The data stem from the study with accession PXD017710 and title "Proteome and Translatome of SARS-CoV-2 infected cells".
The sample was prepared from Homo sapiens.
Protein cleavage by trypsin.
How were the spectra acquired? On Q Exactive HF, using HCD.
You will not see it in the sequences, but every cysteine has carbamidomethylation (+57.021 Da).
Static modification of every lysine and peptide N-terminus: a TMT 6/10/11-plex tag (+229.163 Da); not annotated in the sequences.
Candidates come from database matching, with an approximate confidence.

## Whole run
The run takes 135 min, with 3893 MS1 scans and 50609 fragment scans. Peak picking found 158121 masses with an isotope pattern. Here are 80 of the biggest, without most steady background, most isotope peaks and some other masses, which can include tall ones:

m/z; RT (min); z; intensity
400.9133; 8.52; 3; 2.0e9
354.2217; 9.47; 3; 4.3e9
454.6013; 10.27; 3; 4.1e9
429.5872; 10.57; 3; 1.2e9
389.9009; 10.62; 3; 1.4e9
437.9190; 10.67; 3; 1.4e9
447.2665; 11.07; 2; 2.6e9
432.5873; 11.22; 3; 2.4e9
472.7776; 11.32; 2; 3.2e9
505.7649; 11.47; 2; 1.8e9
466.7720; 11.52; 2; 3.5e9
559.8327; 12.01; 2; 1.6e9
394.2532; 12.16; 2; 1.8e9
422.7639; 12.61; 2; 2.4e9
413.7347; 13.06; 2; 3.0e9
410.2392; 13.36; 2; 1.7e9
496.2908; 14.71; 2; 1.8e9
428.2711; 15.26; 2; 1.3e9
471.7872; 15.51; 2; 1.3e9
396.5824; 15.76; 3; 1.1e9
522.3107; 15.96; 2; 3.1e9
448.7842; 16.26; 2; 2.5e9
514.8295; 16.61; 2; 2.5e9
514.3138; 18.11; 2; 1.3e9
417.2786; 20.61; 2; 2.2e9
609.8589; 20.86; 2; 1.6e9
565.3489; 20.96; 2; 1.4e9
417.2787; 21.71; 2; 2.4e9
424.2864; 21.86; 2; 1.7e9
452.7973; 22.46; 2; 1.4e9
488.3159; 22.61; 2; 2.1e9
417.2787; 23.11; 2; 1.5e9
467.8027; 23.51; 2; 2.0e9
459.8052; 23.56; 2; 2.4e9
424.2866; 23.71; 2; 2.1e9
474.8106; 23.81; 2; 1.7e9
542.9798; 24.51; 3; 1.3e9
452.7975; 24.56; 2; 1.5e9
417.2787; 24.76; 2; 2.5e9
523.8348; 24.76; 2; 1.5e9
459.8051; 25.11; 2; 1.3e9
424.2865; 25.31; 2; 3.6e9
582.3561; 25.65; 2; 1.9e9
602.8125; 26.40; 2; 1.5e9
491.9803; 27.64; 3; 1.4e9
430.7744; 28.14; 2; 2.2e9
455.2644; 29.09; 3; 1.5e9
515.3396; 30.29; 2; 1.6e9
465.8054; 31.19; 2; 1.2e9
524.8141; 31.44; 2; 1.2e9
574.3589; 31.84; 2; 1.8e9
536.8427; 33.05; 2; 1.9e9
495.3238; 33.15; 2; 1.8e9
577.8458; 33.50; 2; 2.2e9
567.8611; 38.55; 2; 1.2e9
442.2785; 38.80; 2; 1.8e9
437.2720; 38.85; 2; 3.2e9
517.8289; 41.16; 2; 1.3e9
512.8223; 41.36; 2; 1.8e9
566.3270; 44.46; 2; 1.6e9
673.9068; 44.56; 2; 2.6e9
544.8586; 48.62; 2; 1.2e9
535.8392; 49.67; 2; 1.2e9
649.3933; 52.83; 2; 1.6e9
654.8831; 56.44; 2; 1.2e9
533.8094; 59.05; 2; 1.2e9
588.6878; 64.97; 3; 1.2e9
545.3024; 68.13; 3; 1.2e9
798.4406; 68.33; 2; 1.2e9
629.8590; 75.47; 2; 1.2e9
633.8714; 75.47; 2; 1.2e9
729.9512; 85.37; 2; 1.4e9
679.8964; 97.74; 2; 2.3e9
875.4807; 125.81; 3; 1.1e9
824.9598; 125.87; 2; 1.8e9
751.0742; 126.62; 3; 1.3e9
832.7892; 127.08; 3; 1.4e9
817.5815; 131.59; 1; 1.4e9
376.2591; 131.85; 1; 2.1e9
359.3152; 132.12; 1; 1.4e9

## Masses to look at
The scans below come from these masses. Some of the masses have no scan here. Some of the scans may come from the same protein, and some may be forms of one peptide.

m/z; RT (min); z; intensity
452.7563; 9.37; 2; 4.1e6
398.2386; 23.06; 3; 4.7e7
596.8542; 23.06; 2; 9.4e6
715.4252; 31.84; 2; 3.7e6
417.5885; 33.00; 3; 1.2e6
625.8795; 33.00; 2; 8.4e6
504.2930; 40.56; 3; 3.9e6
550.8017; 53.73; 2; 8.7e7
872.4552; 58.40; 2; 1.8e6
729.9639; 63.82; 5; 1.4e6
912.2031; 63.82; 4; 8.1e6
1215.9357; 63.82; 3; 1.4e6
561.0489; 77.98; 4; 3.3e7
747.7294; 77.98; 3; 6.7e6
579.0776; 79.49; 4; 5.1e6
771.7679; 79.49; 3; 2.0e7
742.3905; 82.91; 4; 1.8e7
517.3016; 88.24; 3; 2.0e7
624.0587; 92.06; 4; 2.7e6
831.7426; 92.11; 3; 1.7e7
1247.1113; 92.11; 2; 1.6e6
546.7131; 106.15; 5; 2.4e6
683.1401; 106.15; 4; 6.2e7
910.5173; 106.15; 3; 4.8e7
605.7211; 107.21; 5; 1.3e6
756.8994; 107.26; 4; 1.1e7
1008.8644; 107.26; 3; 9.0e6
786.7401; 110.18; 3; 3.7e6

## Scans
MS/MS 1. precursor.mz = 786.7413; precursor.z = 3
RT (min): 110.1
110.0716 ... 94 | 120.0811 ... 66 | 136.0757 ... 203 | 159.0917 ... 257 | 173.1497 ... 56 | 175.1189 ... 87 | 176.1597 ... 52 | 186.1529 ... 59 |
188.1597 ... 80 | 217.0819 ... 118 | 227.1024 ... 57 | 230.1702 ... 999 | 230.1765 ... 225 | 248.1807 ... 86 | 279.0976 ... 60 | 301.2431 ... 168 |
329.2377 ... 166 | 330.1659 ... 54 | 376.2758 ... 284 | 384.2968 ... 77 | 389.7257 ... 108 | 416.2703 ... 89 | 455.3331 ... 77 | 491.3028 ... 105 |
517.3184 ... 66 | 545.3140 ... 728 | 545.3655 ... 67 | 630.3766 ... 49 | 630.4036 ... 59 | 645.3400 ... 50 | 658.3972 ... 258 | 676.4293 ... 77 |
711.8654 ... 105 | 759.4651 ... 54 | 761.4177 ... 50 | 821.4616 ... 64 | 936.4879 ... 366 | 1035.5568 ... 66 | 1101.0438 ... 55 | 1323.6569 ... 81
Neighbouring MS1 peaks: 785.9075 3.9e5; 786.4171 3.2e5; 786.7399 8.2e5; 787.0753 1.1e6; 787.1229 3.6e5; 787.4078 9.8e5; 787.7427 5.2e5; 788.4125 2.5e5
Proposed peptide: VSELYDVTWEEMRDK (99%)
From: ER membrane protein complex subunit 2 (EMC2, Q15006)
Ion assignments:
- immonium Y, 136.0757
- immonium W, 159.0917
- int. SE, 217.0819
- whole tag, 230.1702
- int. YD, 279.0976
- a1+, 301.2431
- b1+, 329.2377
- int. SEL, 330.1659
- y1+, 376.2758
- y4++, 389.7257
- b2+, 416.2703
- y2+, 491.3028
- a3+, 517.3184
- b3+, 545.3140
- y3-NH3+, 630.3766
- a4+, 630.4036
- b4+, 658.3972
- y9++, 711.8654
- y4-NH3+, 761.4177
- b5+, 821.4616
- b6+, 936.4879
- b7+, 1035.5568
- y8+, 1323.6569

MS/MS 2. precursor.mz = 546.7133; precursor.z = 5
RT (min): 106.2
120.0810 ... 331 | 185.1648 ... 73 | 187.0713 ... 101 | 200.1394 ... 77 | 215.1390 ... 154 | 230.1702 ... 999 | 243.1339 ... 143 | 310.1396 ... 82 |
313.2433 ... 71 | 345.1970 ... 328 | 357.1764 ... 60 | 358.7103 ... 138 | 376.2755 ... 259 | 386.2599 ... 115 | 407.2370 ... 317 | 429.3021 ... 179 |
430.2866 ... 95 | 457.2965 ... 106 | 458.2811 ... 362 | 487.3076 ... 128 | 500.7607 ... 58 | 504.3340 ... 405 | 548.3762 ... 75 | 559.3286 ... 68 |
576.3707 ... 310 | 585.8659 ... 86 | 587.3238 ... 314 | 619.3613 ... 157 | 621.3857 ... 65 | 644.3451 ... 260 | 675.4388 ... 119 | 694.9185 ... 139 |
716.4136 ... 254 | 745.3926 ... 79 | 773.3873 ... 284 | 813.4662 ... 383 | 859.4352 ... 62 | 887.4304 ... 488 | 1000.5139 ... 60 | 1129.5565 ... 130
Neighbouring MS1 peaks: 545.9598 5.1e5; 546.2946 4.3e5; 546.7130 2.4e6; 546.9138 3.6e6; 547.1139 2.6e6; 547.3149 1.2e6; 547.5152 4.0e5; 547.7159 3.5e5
Proposed peptide: DLEGENIEIVFAKPPDQK (99%)
From: Heterogeneous nuclear ribonucleoprotein Q (SYNCRIP, O60506)
Ion assignments:
- immonium F, 120.0810
- int. EG, 187.0713
- int. LE-CO, 215.1390
- whole tag, 230.1702
- int. LE, 243.1339
- int. PPD, 310.1396
- b1+, 345.1970
- int. ENI, 357.1764
- y4++, 358.7103
- y1+, 376.2755
- y5++, 407.2370
- int. AK, 429.3021
- a2+, 430.2866
- b2+, 458.2811
- y2-NH3+, 487.3076
- y2+, 504.3340
- a3+, 559.3286
- int. FAK, 576.3707
- y6++, 585.8659
- b3+, 587.3238
- y3+, 619.3613
- y7++, 621.3857
- b4+, 644.3451
- int. VFAK, 675.4388
- y8++, 694.9185
- y4+, 716.4136
- a5+, 745.3926
- b5+, 773.3873
- y5+, 813.4662
- a6+, 859.4352
- b6+, 887.4304
- b7+, 1000.5139
- b8+, 1129.5565

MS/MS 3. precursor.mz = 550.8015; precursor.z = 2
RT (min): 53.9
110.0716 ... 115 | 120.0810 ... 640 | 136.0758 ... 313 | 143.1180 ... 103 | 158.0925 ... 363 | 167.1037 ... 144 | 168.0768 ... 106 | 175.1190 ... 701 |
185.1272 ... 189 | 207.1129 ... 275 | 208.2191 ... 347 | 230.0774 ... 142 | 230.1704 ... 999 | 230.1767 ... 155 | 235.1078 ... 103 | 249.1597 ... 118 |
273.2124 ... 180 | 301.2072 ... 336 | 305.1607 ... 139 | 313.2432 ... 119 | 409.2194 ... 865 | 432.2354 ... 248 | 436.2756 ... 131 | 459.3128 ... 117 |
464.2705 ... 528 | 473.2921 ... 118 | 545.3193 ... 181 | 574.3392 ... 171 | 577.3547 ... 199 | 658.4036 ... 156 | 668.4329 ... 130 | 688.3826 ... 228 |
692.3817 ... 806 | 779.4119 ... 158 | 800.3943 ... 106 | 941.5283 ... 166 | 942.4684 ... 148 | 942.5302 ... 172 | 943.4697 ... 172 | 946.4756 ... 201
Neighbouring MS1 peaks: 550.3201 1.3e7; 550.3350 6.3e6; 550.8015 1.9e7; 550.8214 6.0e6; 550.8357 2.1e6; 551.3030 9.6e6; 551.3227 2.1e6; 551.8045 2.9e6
Proposed peptide: AYIDSFR (98%)
From: Aspartate--tRNA ligase, cytoplasmic (DARS1, P14868)
Ion assignments:
- immonium F, 120.0810
- immonium Y, 136.0758
- y1-NH3+, 158.0925
- y1+, 175.1190
- int. SF-CO, 207.1129
- whole tag, 230.1704
- int. SF, 235.1078
- a1+, 273.2124
- b1+, 301.2072
- y2-NH3+, 305.1607
- y3+, 409.2194
- a2+, 436.2756
- b2+, 464.2705
- b3+, 577.3547
- b4+, 692.3817
- b5+, 779.4119
- y6+, 800.3943

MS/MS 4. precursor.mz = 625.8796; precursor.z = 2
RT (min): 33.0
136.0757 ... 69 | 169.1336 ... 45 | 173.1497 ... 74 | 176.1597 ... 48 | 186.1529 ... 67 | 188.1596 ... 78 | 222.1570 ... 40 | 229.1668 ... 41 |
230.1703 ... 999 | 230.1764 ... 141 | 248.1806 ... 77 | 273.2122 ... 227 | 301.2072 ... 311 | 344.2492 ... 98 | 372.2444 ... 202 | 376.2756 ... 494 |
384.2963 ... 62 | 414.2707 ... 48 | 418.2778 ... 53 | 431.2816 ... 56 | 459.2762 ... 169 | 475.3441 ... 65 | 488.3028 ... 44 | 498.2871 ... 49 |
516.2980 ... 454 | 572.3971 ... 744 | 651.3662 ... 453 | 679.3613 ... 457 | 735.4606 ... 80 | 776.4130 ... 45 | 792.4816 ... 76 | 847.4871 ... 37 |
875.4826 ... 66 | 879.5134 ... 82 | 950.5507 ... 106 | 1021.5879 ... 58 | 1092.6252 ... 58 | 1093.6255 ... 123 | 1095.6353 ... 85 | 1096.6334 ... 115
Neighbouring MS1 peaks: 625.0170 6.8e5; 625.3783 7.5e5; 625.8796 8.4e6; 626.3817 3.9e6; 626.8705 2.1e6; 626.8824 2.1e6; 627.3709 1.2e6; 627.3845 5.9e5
Proposed peptide: AASGYPVK (99%)
From: Valine--tRNA ligase (VARS1, P26640)
Ion assignments:
- immonium Y, 136.0757
- whole tag, 230.1703
- a1+, 273.2122
- b1+, 301.2072
- a2+, 344.2492
- b2+, 372.2444
- y1+, 376.2756
- a3+, 431.2816
- b3+, 459.2762
- y2+, 475.3441
- a4+, 488.3028
- b4-H2O+, 498.2871
- b4+, 516.2980
- y3+, 572.3971
- a5+, 651.3662
- b5+, 679.3613
- y4+, 735.4606
- b6+, 776.4130
- y5+, 792.4816
- a7+, 847.4871
- b7+, 875.4826
- y6+, 879.5134
- y7+, 950.5507

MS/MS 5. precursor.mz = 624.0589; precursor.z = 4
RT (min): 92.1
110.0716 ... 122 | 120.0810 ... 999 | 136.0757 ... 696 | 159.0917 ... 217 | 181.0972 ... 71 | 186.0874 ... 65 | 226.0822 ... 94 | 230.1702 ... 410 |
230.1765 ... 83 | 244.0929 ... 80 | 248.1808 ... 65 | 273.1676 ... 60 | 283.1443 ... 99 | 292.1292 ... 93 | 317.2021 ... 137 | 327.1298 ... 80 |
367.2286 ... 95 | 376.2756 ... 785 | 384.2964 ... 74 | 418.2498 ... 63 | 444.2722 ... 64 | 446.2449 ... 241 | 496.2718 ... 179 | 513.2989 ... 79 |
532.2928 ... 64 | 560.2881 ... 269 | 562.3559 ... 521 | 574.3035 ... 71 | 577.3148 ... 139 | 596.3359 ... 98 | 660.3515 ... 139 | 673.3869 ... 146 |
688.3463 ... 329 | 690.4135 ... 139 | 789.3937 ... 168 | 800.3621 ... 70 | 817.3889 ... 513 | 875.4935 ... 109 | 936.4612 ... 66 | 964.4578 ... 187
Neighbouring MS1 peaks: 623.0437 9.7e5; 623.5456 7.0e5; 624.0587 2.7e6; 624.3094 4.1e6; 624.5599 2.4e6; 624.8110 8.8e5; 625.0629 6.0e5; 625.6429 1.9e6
Proposed peptide: SENQEFYQDTFGQQWK (99%)
From: Heterogeneous nuclear ribonucleoprotein Q (SYNCRIP, O60506)
Ion assignments:
- immonium F, 120.0810
- immonium Y, 136.0757
- immonium W, 159.0917
- int. GQ, 186.0874
- int. EN-H2O, 226.0822
- whole tag, 230.1702
- int. EN, 244.0929
- y2-NH3++, 273.1676
- int. YQ, 292.1292
- b1+, 317.2021
- y1+, 376.2756
- a2+, 418.2498
- b2+, 446.2449
- a3+, 532.2928
- b3+, 560.2881
- y2+, 562.3559
- a4+, 660.3515
- y3-NH3+, 673.3869
- b4+, 688.3463
- y3+, 690.4135
- a5+, 789.3937
- b5-NH3+, 800.3621
- b5+, 817.3889
- y5+, 875.4935
- a6+, 936.4612
- b6+, 964.4578

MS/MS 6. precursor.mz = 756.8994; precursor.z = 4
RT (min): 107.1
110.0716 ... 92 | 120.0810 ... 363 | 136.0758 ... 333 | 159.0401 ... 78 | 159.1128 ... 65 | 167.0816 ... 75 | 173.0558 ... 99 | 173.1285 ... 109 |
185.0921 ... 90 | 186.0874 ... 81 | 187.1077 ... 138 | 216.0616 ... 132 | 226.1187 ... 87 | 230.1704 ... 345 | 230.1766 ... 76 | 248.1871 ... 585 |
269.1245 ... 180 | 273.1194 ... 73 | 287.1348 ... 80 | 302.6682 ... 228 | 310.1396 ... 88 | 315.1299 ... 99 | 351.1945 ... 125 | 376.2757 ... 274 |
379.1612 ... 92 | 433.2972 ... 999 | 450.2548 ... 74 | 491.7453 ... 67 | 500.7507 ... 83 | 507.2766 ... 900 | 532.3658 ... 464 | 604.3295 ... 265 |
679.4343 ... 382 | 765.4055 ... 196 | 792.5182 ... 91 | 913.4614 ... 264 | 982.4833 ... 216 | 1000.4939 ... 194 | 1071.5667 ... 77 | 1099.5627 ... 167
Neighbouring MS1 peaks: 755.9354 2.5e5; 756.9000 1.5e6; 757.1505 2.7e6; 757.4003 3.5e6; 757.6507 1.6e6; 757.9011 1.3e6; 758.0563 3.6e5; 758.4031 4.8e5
Proposed peptide: YGGPPPDSVYSGQQPSVGTEIFVGK (90%)
From: Heterogeneous nuclear ribonucleoprotein Q (SYNCRIP, O60506)
Ion assignments:
- immonium F, 120.0810
- immonium Y, 136.0758
- int. SV-CO, 159.1128
- int. PS-H2O, 167.0816
- int. PS, 185.0921
- int. GQ, 186.0874
- int. SV, 187.1077
- int. QP, 226.1187
- whole tag, 230.1704
- int. SGQ, 273.1194
- int. PPD, 310.1396
- y1+, 376.2757
- y2+, 433.2972
- b2+, 450.2548
- b3+, 507.2766
- y3+, 532.3658
- b4+, 604.3295
- y4+, 679.4343
- y5+, 792.5182
- b7+, 913.4614
- b8-H2O+, 982.4833
- b8+, 1000.4939
- a9+, 1071.5667
- b9+, 1099.5627

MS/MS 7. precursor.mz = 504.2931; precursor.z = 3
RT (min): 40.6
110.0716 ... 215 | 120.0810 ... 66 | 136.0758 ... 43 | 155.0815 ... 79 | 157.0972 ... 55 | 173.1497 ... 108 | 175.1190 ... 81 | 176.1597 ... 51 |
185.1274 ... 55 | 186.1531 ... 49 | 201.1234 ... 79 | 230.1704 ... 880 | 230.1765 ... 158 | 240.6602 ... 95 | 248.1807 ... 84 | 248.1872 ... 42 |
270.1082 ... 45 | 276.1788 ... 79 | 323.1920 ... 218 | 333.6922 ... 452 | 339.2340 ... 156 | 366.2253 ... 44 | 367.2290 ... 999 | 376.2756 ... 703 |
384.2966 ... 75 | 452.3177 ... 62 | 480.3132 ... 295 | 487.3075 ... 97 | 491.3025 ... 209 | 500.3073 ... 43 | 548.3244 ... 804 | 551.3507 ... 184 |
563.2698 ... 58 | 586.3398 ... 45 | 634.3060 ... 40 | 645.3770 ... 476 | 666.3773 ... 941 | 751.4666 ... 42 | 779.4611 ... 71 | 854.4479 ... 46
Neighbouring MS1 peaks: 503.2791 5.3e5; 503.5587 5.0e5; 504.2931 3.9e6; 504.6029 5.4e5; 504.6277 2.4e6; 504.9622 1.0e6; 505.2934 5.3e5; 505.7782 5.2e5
Proposed peptide: HIADLSPGDK (99%)
From: NCK-interacting protein with SH3 domain (NCKIPSD, Q9NZQ3)
Ion assignments:
- immonium H, 110.0716
- int. PG, 155.0815
- int. IA, 185.1274
- int. LS, 201.1234
- whole tag, 230.1704
- b2++, 240.6602
- int. PGD, 270.1082
- b3++, 276.1788
- y4++, 323.1920
- b4++, 333.6922
- a1+, 339.2340
- b1+, 367.2290
- y1+, 376.2756
- a2+, 452.3177
- b2+, 480.3132
- y2+, 491.3025
- y3+, 548.3244
- b3+, 551.3507
- y4+, 645.3770
- b4+, 666.3773
- a5+, 751.4666
- b5+, 779.4611

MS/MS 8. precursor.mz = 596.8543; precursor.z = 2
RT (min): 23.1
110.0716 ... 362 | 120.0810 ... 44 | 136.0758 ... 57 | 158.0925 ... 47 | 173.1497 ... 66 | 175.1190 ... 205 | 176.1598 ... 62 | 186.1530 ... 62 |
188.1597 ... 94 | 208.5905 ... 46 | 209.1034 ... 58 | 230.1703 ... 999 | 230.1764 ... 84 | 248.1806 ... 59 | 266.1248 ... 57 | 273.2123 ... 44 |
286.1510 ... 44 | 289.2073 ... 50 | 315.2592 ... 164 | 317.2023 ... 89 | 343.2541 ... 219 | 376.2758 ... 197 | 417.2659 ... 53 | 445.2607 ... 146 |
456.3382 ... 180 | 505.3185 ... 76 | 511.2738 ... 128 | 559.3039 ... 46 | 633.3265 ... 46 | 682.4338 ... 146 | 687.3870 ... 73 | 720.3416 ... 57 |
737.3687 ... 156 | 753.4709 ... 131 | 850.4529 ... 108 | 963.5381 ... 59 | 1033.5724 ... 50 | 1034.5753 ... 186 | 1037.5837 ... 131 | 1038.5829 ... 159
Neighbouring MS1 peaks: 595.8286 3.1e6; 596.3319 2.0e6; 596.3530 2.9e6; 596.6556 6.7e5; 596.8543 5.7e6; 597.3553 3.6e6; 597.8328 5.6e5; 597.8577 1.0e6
Proposed peptide: ILPEAHQR (99%)
From: Valine--tRNA ligase (VARS1, P26640)
Ion assignments:
- immonium H, 110.0716
- y1-NH3+, 158.0925
- y1+, 175.1190
- whole tag, 230.1703
- y2-NH3+, 286.1510
- a1+, 315.2592
- b1+, 343.2541
- b2+, 456.3382
- y4+, 511.2738
- b4+, 682.4338
- y6-NH3+, 720.3416
- y6+, 737.3687
- b5+, 753.4709
- y7+, 850.4529

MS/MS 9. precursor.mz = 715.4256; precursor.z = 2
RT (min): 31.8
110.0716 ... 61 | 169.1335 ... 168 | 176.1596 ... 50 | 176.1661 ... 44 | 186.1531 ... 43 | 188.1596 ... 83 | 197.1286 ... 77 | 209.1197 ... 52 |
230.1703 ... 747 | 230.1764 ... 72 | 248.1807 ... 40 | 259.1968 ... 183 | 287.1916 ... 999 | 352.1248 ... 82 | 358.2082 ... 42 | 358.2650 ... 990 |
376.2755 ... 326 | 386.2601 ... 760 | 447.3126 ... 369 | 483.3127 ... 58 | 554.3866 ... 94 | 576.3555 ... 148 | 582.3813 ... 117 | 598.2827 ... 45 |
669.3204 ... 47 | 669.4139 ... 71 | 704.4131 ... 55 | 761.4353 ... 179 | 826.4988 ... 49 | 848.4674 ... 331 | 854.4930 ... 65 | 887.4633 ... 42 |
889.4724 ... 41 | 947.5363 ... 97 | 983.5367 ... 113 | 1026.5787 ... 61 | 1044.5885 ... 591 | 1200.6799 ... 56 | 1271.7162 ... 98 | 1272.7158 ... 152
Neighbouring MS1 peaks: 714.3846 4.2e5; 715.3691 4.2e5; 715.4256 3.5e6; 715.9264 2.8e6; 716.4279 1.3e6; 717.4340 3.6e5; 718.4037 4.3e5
Proposed peptide: GVPVSGQEAK (99%)
From: Rho guanine nucleotide exchange factor 35 (ARHGEF35, A5YM69) (or a close relative)
Ion assignments:
- int. VP-CO, 169.1335
- int. VP, 197.1286
- whole tag, 230.1703
- a1+, 259.1968
- b1+, 287.1916
- a2+, 358.2650
- y1+, 376.2755
- b2+, 386.2601
- y2+, 447.3126
- b3+, 483.3127
- a4+, 554.3866
- y3+, 576.3555
- b4+, 582.3813
- int. PVSGQE, 598.2827
- b5+, 669.4139
- y4+, 704.4131
- y5+, 761.4353
- a7+, 826.4988
- y6+, 848.4674
- b7+, 854.4930
- y7+, 947.5363
- b8+, 983.5367
- y8-H2O+, 1026.5787
- y8+, 1044.5885

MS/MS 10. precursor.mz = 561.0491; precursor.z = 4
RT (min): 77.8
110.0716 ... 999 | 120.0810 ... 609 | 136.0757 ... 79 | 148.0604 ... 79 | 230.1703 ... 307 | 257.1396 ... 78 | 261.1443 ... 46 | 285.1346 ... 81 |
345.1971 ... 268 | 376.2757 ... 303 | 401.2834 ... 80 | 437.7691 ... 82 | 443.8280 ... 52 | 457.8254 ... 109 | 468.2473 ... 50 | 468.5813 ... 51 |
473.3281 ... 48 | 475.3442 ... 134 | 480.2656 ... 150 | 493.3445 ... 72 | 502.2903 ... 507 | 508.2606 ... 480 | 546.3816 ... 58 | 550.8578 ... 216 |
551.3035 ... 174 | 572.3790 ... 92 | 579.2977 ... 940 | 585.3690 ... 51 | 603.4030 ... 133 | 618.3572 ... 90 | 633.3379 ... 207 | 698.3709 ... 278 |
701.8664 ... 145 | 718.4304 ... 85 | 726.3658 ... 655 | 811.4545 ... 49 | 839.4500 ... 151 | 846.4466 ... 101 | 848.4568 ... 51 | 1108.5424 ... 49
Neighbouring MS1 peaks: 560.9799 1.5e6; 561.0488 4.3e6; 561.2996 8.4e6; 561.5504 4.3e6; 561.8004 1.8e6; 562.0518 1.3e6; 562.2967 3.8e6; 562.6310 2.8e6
Proposed peptide: DYAFIHFDERDGAVK (99%)
From: Heterogeneous nuclear ribonucleoprotein Q (SYNCRIP, O60506)
Ion assignments:
- immonium H, 110.0716
- immonium F, 120.0810
- immonium Y, 136.0757
- whole tag, 230.1703
- int. HF-CO, 257.1396
- int. HF, 285.1346
- b1+, 345.1971
- y1+, 376.2757
- y6++, 437.7691
- y10+++, 468.2473
- y10+++ isotope, 468.5813
- y2+, 475.3442
- a2+, 480.2656
- y7++, 502.2903
- b2+, 508.2606
- y3+, 546.3816
- a3+, 551.3035
- b3+, 579.2977
- y4+, 603.4030
- y9++, 633.3379
- a4+, 698.3709
- y10++, 701.8664
- y5+, 718.4304
- b4+, 726.3658
- a5+, 811.4545
- b5+, 839.4500

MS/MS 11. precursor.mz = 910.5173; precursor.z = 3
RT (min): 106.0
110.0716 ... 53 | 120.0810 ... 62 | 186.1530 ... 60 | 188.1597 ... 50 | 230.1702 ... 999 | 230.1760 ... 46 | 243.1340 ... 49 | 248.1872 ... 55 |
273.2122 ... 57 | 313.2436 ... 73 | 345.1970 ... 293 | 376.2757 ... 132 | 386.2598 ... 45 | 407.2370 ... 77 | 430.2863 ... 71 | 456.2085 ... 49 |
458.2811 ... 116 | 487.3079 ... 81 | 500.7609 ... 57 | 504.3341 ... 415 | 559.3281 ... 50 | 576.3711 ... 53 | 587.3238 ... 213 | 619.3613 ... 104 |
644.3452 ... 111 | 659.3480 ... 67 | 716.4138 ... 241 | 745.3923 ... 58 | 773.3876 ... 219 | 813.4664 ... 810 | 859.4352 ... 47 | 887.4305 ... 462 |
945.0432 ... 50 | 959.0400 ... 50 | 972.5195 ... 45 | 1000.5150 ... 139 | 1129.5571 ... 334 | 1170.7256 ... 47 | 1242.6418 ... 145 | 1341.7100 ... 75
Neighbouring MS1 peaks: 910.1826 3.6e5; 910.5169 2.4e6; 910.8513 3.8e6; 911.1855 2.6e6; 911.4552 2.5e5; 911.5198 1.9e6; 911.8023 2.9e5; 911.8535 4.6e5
Same neutral mass as scan 2, in a different charge state and at about the same time. The peaks in common include scan 2's b7+, b8+, y1+, y2+, y3+, y4+, y5+ and y5++.
Proposed peptide: DLEGENIEIVFAKPPDQK (99%)
From: Heterogeneous nuclear ribonucleoprotein Q (SYNCRIP, O60506)
Ion assignments:
- immonium F, 120.0810
- whole tag, 230.1702
- int. LE, 243.1340
- b1+, 345.1970
- y1+, 376.2757
- y5++, 407.2370
- a2+, 430.2863
- b2+, 458.2811
- y2-NH3+, 487.3079
- y2+, 504.3341
- a3+, 559.3281
- int. FAK, 576.3711
- b3+, 587.3238
- y3+, 619.3613
- b4+, 644.3452
- y4+, 716.4138
- a5+, 745.3923
- b5+, 773.3876
- y5+, 813.4664
- a6+, 859.4352
- b6+, 887.4305
- b13++, 959.0400
- a7+, 972.5195
- b7+, 1000.5150
- b8+, 1129.5571
- y6+, 1170.7256
- b9+, 1242.6418
- b10+, 1341.7100

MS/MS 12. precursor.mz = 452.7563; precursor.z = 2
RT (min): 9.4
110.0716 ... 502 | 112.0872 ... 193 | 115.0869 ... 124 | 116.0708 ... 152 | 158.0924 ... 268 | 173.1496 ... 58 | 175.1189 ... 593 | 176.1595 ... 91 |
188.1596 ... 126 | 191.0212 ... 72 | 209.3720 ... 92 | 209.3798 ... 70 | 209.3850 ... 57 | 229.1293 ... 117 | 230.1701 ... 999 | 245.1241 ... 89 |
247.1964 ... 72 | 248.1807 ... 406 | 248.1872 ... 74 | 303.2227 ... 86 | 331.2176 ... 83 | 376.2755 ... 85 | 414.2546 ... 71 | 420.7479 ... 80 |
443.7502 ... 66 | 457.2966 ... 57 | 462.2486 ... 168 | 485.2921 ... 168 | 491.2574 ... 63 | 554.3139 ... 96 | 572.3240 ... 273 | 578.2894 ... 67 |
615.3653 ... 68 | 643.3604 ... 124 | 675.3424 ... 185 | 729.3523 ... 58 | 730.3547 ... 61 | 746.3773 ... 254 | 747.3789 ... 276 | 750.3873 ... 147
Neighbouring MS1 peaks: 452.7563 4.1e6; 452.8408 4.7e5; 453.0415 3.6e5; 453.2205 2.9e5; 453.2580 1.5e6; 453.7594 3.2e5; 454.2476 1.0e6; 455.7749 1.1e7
Proposed peptide: PSASASR (99%)
From: Aspartate--tRNA ligase, cytoplasmic (DARS1, P14868) (or a close relative)
Ion assignments:
- immonium R-NH3, 112.0872
- y1-NH3+, 158.0924
- y1+, 175.1189
- whole tag, 230.1701
- y2-NH3+, 245.1241
- b2+, 414.2546
- prec-H2O++, 443.7502
- a3+, 457.2966
- b3+, 485.2921
- y5+, 491.2574
- b4-H2O+, 554.3139
- b4+, 572.3240
- y6+, 578.2894
- a5+, 615.3653
- b5+, 643.3604

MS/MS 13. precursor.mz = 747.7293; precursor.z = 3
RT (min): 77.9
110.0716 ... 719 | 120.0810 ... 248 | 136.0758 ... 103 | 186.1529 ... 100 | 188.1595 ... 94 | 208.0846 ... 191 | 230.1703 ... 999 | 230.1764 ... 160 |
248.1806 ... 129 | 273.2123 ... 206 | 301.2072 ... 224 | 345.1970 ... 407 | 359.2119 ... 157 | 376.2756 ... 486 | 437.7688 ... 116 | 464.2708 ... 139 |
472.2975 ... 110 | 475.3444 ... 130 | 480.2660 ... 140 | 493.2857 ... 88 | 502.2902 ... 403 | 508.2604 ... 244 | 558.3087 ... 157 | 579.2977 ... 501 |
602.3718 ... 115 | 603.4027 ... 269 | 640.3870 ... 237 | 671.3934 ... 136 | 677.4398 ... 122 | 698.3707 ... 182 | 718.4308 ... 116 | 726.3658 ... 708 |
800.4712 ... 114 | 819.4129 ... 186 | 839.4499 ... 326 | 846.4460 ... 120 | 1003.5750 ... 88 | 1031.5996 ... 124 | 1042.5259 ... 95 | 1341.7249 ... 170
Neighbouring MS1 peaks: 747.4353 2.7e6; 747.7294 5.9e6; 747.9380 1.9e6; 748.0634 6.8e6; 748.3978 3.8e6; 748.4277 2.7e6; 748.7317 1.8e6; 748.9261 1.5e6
The same neutral mass as scan 10, in a different charge state and at about the same time. The peaks in common include that scan's b4+, b5+, y1+, y2+, y4+, y5+, y6++ and y7++.
Proposed peptide: DYAFIHFDERDGAVK (99%)
From: Heterogeneous nuclear ribonucleoprotein Q (SYNCRIP, O60506)
Ion assignments:
- immonium H, 110.0716
- immonium F, 120.0810
- immonium Y, 136.0758
- whole tag, 230.1703
- b1+, 345.1970
- y1+, 376.2756
- y6++, 437.7688
- y2+, 475.3444
- a2+, 480.2660
- y7-H2O++, 493.2857
- y7++, 502.2902
- b2+, 508.2604
- b3+, 579.2977
- y4+, 603.4027
- a4+, 698.3707
- y5+, 718.4308
- b4+, 726.3658
- b5+, 839.4499
- y7+, 1003.5750

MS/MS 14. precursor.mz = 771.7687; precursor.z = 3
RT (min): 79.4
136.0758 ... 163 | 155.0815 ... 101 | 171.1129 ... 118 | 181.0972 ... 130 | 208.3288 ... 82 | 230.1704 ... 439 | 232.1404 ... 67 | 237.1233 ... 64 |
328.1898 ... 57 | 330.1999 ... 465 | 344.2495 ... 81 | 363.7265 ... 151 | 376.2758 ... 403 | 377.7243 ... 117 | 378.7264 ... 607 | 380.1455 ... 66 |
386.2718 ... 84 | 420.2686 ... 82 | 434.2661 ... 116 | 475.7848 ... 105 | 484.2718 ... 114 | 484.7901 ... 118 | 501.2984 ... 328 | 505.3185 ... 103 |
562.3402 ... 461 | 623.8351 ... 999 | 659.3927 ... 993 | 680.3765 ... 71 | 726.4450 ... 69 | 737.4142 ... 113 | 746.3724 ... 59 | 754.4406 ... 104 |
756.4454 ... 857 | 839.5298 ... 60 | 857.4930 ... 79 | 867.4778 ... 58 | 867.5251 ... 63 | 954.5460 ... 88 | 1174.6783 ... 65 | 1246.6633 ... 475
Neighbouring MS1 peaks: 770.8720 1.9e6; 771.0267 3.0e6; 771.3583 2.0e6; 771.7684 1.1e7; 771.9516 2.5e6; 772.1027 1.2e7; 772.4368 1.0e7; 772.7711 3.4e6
Proposed peptide: RDPGVITYDLPTPPGEK (99%)
From: Valine--tRNA ligase (VARS1, P26640)
Ion assignments:
- immonium Y, 136.0758
- int. PG, 155.0815
- whole tag, 230.1704
- b4++, 328.1898
- y4++, 330.1999
- y1+, 376.2758
- b5++, 377.7243
- y5++, 378.7264
- int. TYD, 380.1455
- b1+, 386.2718
- b6++, 434.2661
- b7-H2O++, 475.7848
- b2-NH3+, 484.2718
- b7++, 484.7901
- b2+, 501.2984
- y2+, 505.3185
- y3+, 562.3402
- b9++, 623.8351
- y4+, 659.3927
- b10++, 680.3765
- a5+, 726.4450
- b5-NH3+, 737.4142
- b5+, 754.4406
- y5+, 756.4454
- a6+, 839.5298
- y6+, 857.4930
- b14-H2O++, 867.4778
- b6+, 867.5251
- y7+, 954.5460
- b9+, 1246.6633

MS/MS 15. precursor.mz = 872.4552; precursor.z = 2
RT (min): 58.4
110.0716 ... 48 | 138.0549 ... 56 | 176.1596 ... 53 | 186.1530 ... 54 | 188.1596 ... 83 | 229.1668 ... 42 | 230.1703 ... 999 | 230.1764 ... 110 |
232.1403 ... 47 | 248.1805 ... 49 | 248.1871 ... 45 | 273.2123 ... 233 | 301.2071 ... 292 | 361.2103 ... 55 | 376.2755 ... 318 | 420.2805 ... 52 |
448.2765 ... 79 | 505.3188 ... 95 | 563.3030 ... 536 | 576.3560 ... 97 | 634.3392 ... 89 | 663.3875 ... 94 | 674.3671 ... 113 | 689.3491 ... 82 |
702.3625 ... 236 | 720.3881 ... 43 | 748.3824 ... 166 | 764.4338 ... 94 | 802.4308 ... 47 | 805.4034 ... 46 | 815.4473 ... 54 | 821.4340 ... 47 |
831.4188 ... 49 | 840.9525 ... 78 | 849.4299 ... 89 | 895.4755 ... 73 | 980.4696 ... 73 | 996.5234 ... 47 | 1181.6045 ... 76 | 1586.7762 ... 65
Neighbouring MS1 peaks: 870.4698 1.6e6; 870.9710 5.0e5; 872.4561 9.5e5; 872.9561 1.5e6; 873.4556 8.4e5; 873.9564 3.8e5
Proposed peptide: AFDANTMTSAEK (99%)
From: E3 ubiquitin-protein ligase Midline-1 (MID1, O15344)
Ion assignments:
- whole tag, 230.1703
- a1+, 273.2123
- b1+, 301.2071
- y1+, 376.2755
- a2+, 420.2805
- b2+, 448.2765
- y2+, 505.3188
- b3+, 563.3030
- y3+, 576.3560
- b4+, 634.3392
- y4+, 663.3875
- a5+, 720.3881
- b5+, 748.3824
- y5+, 764.4338
- a6+, 821.4340
- b6-H2O+, 831.4188
- b6+, 849.4299
- y6+, 895.4755
- b7+, 980.4696
- y7+, 996.5234
- y9+, 1181.6045

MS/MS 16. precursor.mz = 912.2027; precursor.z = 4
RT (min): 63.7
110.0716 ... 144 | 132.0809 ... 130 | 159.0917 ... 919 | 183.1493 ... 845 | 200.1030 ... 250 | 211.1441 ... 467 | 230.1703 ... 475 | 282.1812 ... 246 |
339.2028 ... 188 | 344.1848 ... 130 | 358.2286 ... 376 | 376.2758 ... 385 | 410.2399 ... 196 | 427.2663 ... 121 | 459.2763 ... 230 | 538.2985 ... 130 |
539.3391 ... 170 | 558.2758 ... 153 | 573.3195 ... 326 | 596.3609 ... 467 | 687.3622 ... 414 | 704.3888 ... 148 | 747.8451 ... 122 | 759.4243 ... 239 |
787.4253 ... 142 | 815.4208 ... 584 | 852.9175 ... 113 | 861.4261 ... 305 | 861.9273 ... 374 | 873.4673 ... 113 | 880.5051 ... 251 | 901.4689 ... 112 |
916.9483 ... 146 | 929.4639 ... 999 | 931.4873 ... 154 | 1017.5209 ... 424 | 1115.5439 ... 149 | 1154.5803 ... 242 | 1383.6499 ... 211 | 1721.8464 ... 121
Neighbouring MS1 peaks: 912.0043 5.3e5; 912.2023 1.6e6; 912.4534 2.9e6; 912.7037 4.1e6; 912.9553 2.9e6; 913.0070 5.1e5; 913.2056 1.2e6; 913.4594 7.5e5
Proposed peptide: QTNNQNWGSQPIAQQPLQGGDHSGNYGYK (99%)
From: Heterogeneous nuclear ribonucleoprotein Q (SYNCRIP, O60506)
Ion assignments:
- immonium H, 110.0716
- immonium W, 159.0917
- int. PI-CO, 183.1493
- int. AQ, 200.1030
- int. PI, 211.1441
- whole tag, 230.1703
- int. PIA, 282.1812
- int. QPI, 339.2028
- b1+, 358.2286
- y1+, 376.2758
- int. QPIA, 410.2399
- b2+, 459.2763
- int. PIAQQ, 538.2985
- y2+, 539.3391
- b3+, 573.3195
- y3+, 596.3609
- b4+, 687.3622
- y12-NH3++, 747.8451
- y4+, 759.4243
- a5+, 787.4253
- b5+, 815.4208
- y14-NH3++, 852.9175
- y14++, 861.4261
- y14++ isotope, 861.9273
- y5+, 873.4673
- a6+, 901.4689
- y15-NH3++, 916.9483
- b6+, 929.4639
- y7+, 1017.5209
- b7+, 1115.5439
- y8+, 1154.5803
- y11+, 1383.6499
- y14+, 1721.8464

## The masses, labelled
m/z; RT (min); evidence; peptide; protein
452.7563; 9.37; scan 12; PSASASR; DARS1 (or a close relative)
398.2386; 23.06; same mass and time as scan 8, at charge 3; ILPEAHQR; VARS1
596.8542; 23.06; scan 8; ILPEAHQR; VARS1
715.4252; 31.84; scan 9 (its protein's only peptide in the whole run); GVPVSGQEAK; ARHGEF35 (or a close relative) (rests on one peptide)
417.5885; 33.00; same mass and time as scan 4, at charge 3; AASGYPVK; VARS1
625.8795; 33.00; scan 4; AASGYPVK; VARS1
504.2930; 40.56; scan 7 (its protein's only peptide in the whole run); HIADLSPGDK; NCKIPSD (rests on one peptide)
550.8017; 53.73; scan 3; AYIDSFR; DARS1
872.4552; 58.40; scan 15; AFDANTMTSAEK; MID1
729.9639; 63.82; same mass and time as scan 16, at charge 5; QTNNQNWGSQPIAQQPLQGGDHSGNYGYK; SYNCRIP
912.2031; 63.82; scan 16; QTNNQNWGSQPIAQQPLQGGDHSGNYGYK; SYNCRIP
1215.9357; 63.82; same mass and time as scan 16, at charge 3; QTNNQNWGSQPIAQQPLQGGDHSGNYGYK; SYNCRIP
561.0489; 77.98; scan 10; DYAFIHFDERDGAVK; SYNCRIP
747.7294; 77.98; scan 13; DYAFIHFDERDGAVK; SYNCRIP
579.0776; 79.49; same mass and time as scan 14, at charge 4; RDPGVITYDLPTPPGEK; VARS1
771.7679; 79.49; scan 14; RDPGVITYDLPTPPGEK; VARS1
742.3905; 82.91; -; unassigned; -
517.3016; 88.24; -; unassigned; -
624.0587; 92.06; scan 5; SENQEFYQDTFGQQWK; SYNCRIP
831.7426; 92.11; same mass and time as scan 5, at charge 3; SENQEFYQDTFGQQWK; SYNCRIP
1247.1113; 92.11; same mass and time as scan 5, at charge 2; SENQEFYQDTFGQQWK; SYNCRIP
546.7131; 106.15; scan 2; DLEGENIEIVFAKPPDQK; SYNCRIP
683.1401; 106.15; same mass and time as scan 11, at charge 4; DLEGENIEIVFAKPPDQK; SYNCRIP
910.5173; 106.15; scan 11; DLEGENIEIVFAKPPDQK; SYNCRIP
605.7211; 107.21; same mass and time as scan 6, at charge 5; YGGPPPDSVYSGQQPSVGTEIFVGK; SYNCRIP
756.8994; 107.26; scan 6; YGGPPPDSVYSGQQPSVGTEIFVGK; SYNCRIP
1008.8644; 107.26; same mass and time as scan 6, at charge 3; YGGPPPDSVYSGQQPSVGTEIFVGK; SYNCRIP
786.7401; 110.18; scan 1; VSELYDVTWEEMRDK; EMC2

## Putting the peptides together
- Scans 2, 5, 6, 10, 11, 13 and 16: 5 peptides of Heterogeneous nuclear ribonucleoprotein Q (SYNCRIP, O60506). These scans cover residues 144-168, 372-386, 395-412 and 579-623 of its 623 residues.
- Scans 3 and 12: 2 peptides of Aspartate--tRNA ligase, cytoplasmic (DARS1, P14868). These scans cover residues 2-8 and 454-460 of its 501 residues. 1 of the peptides could also come from a close relative.
- Scans 4, 8 and 14: 3 peptides of Valine--tRNA ligase (VARS1, P26640). These scans cover residues 273-289, 700-707 and 1223-1230 of its 1264 residues.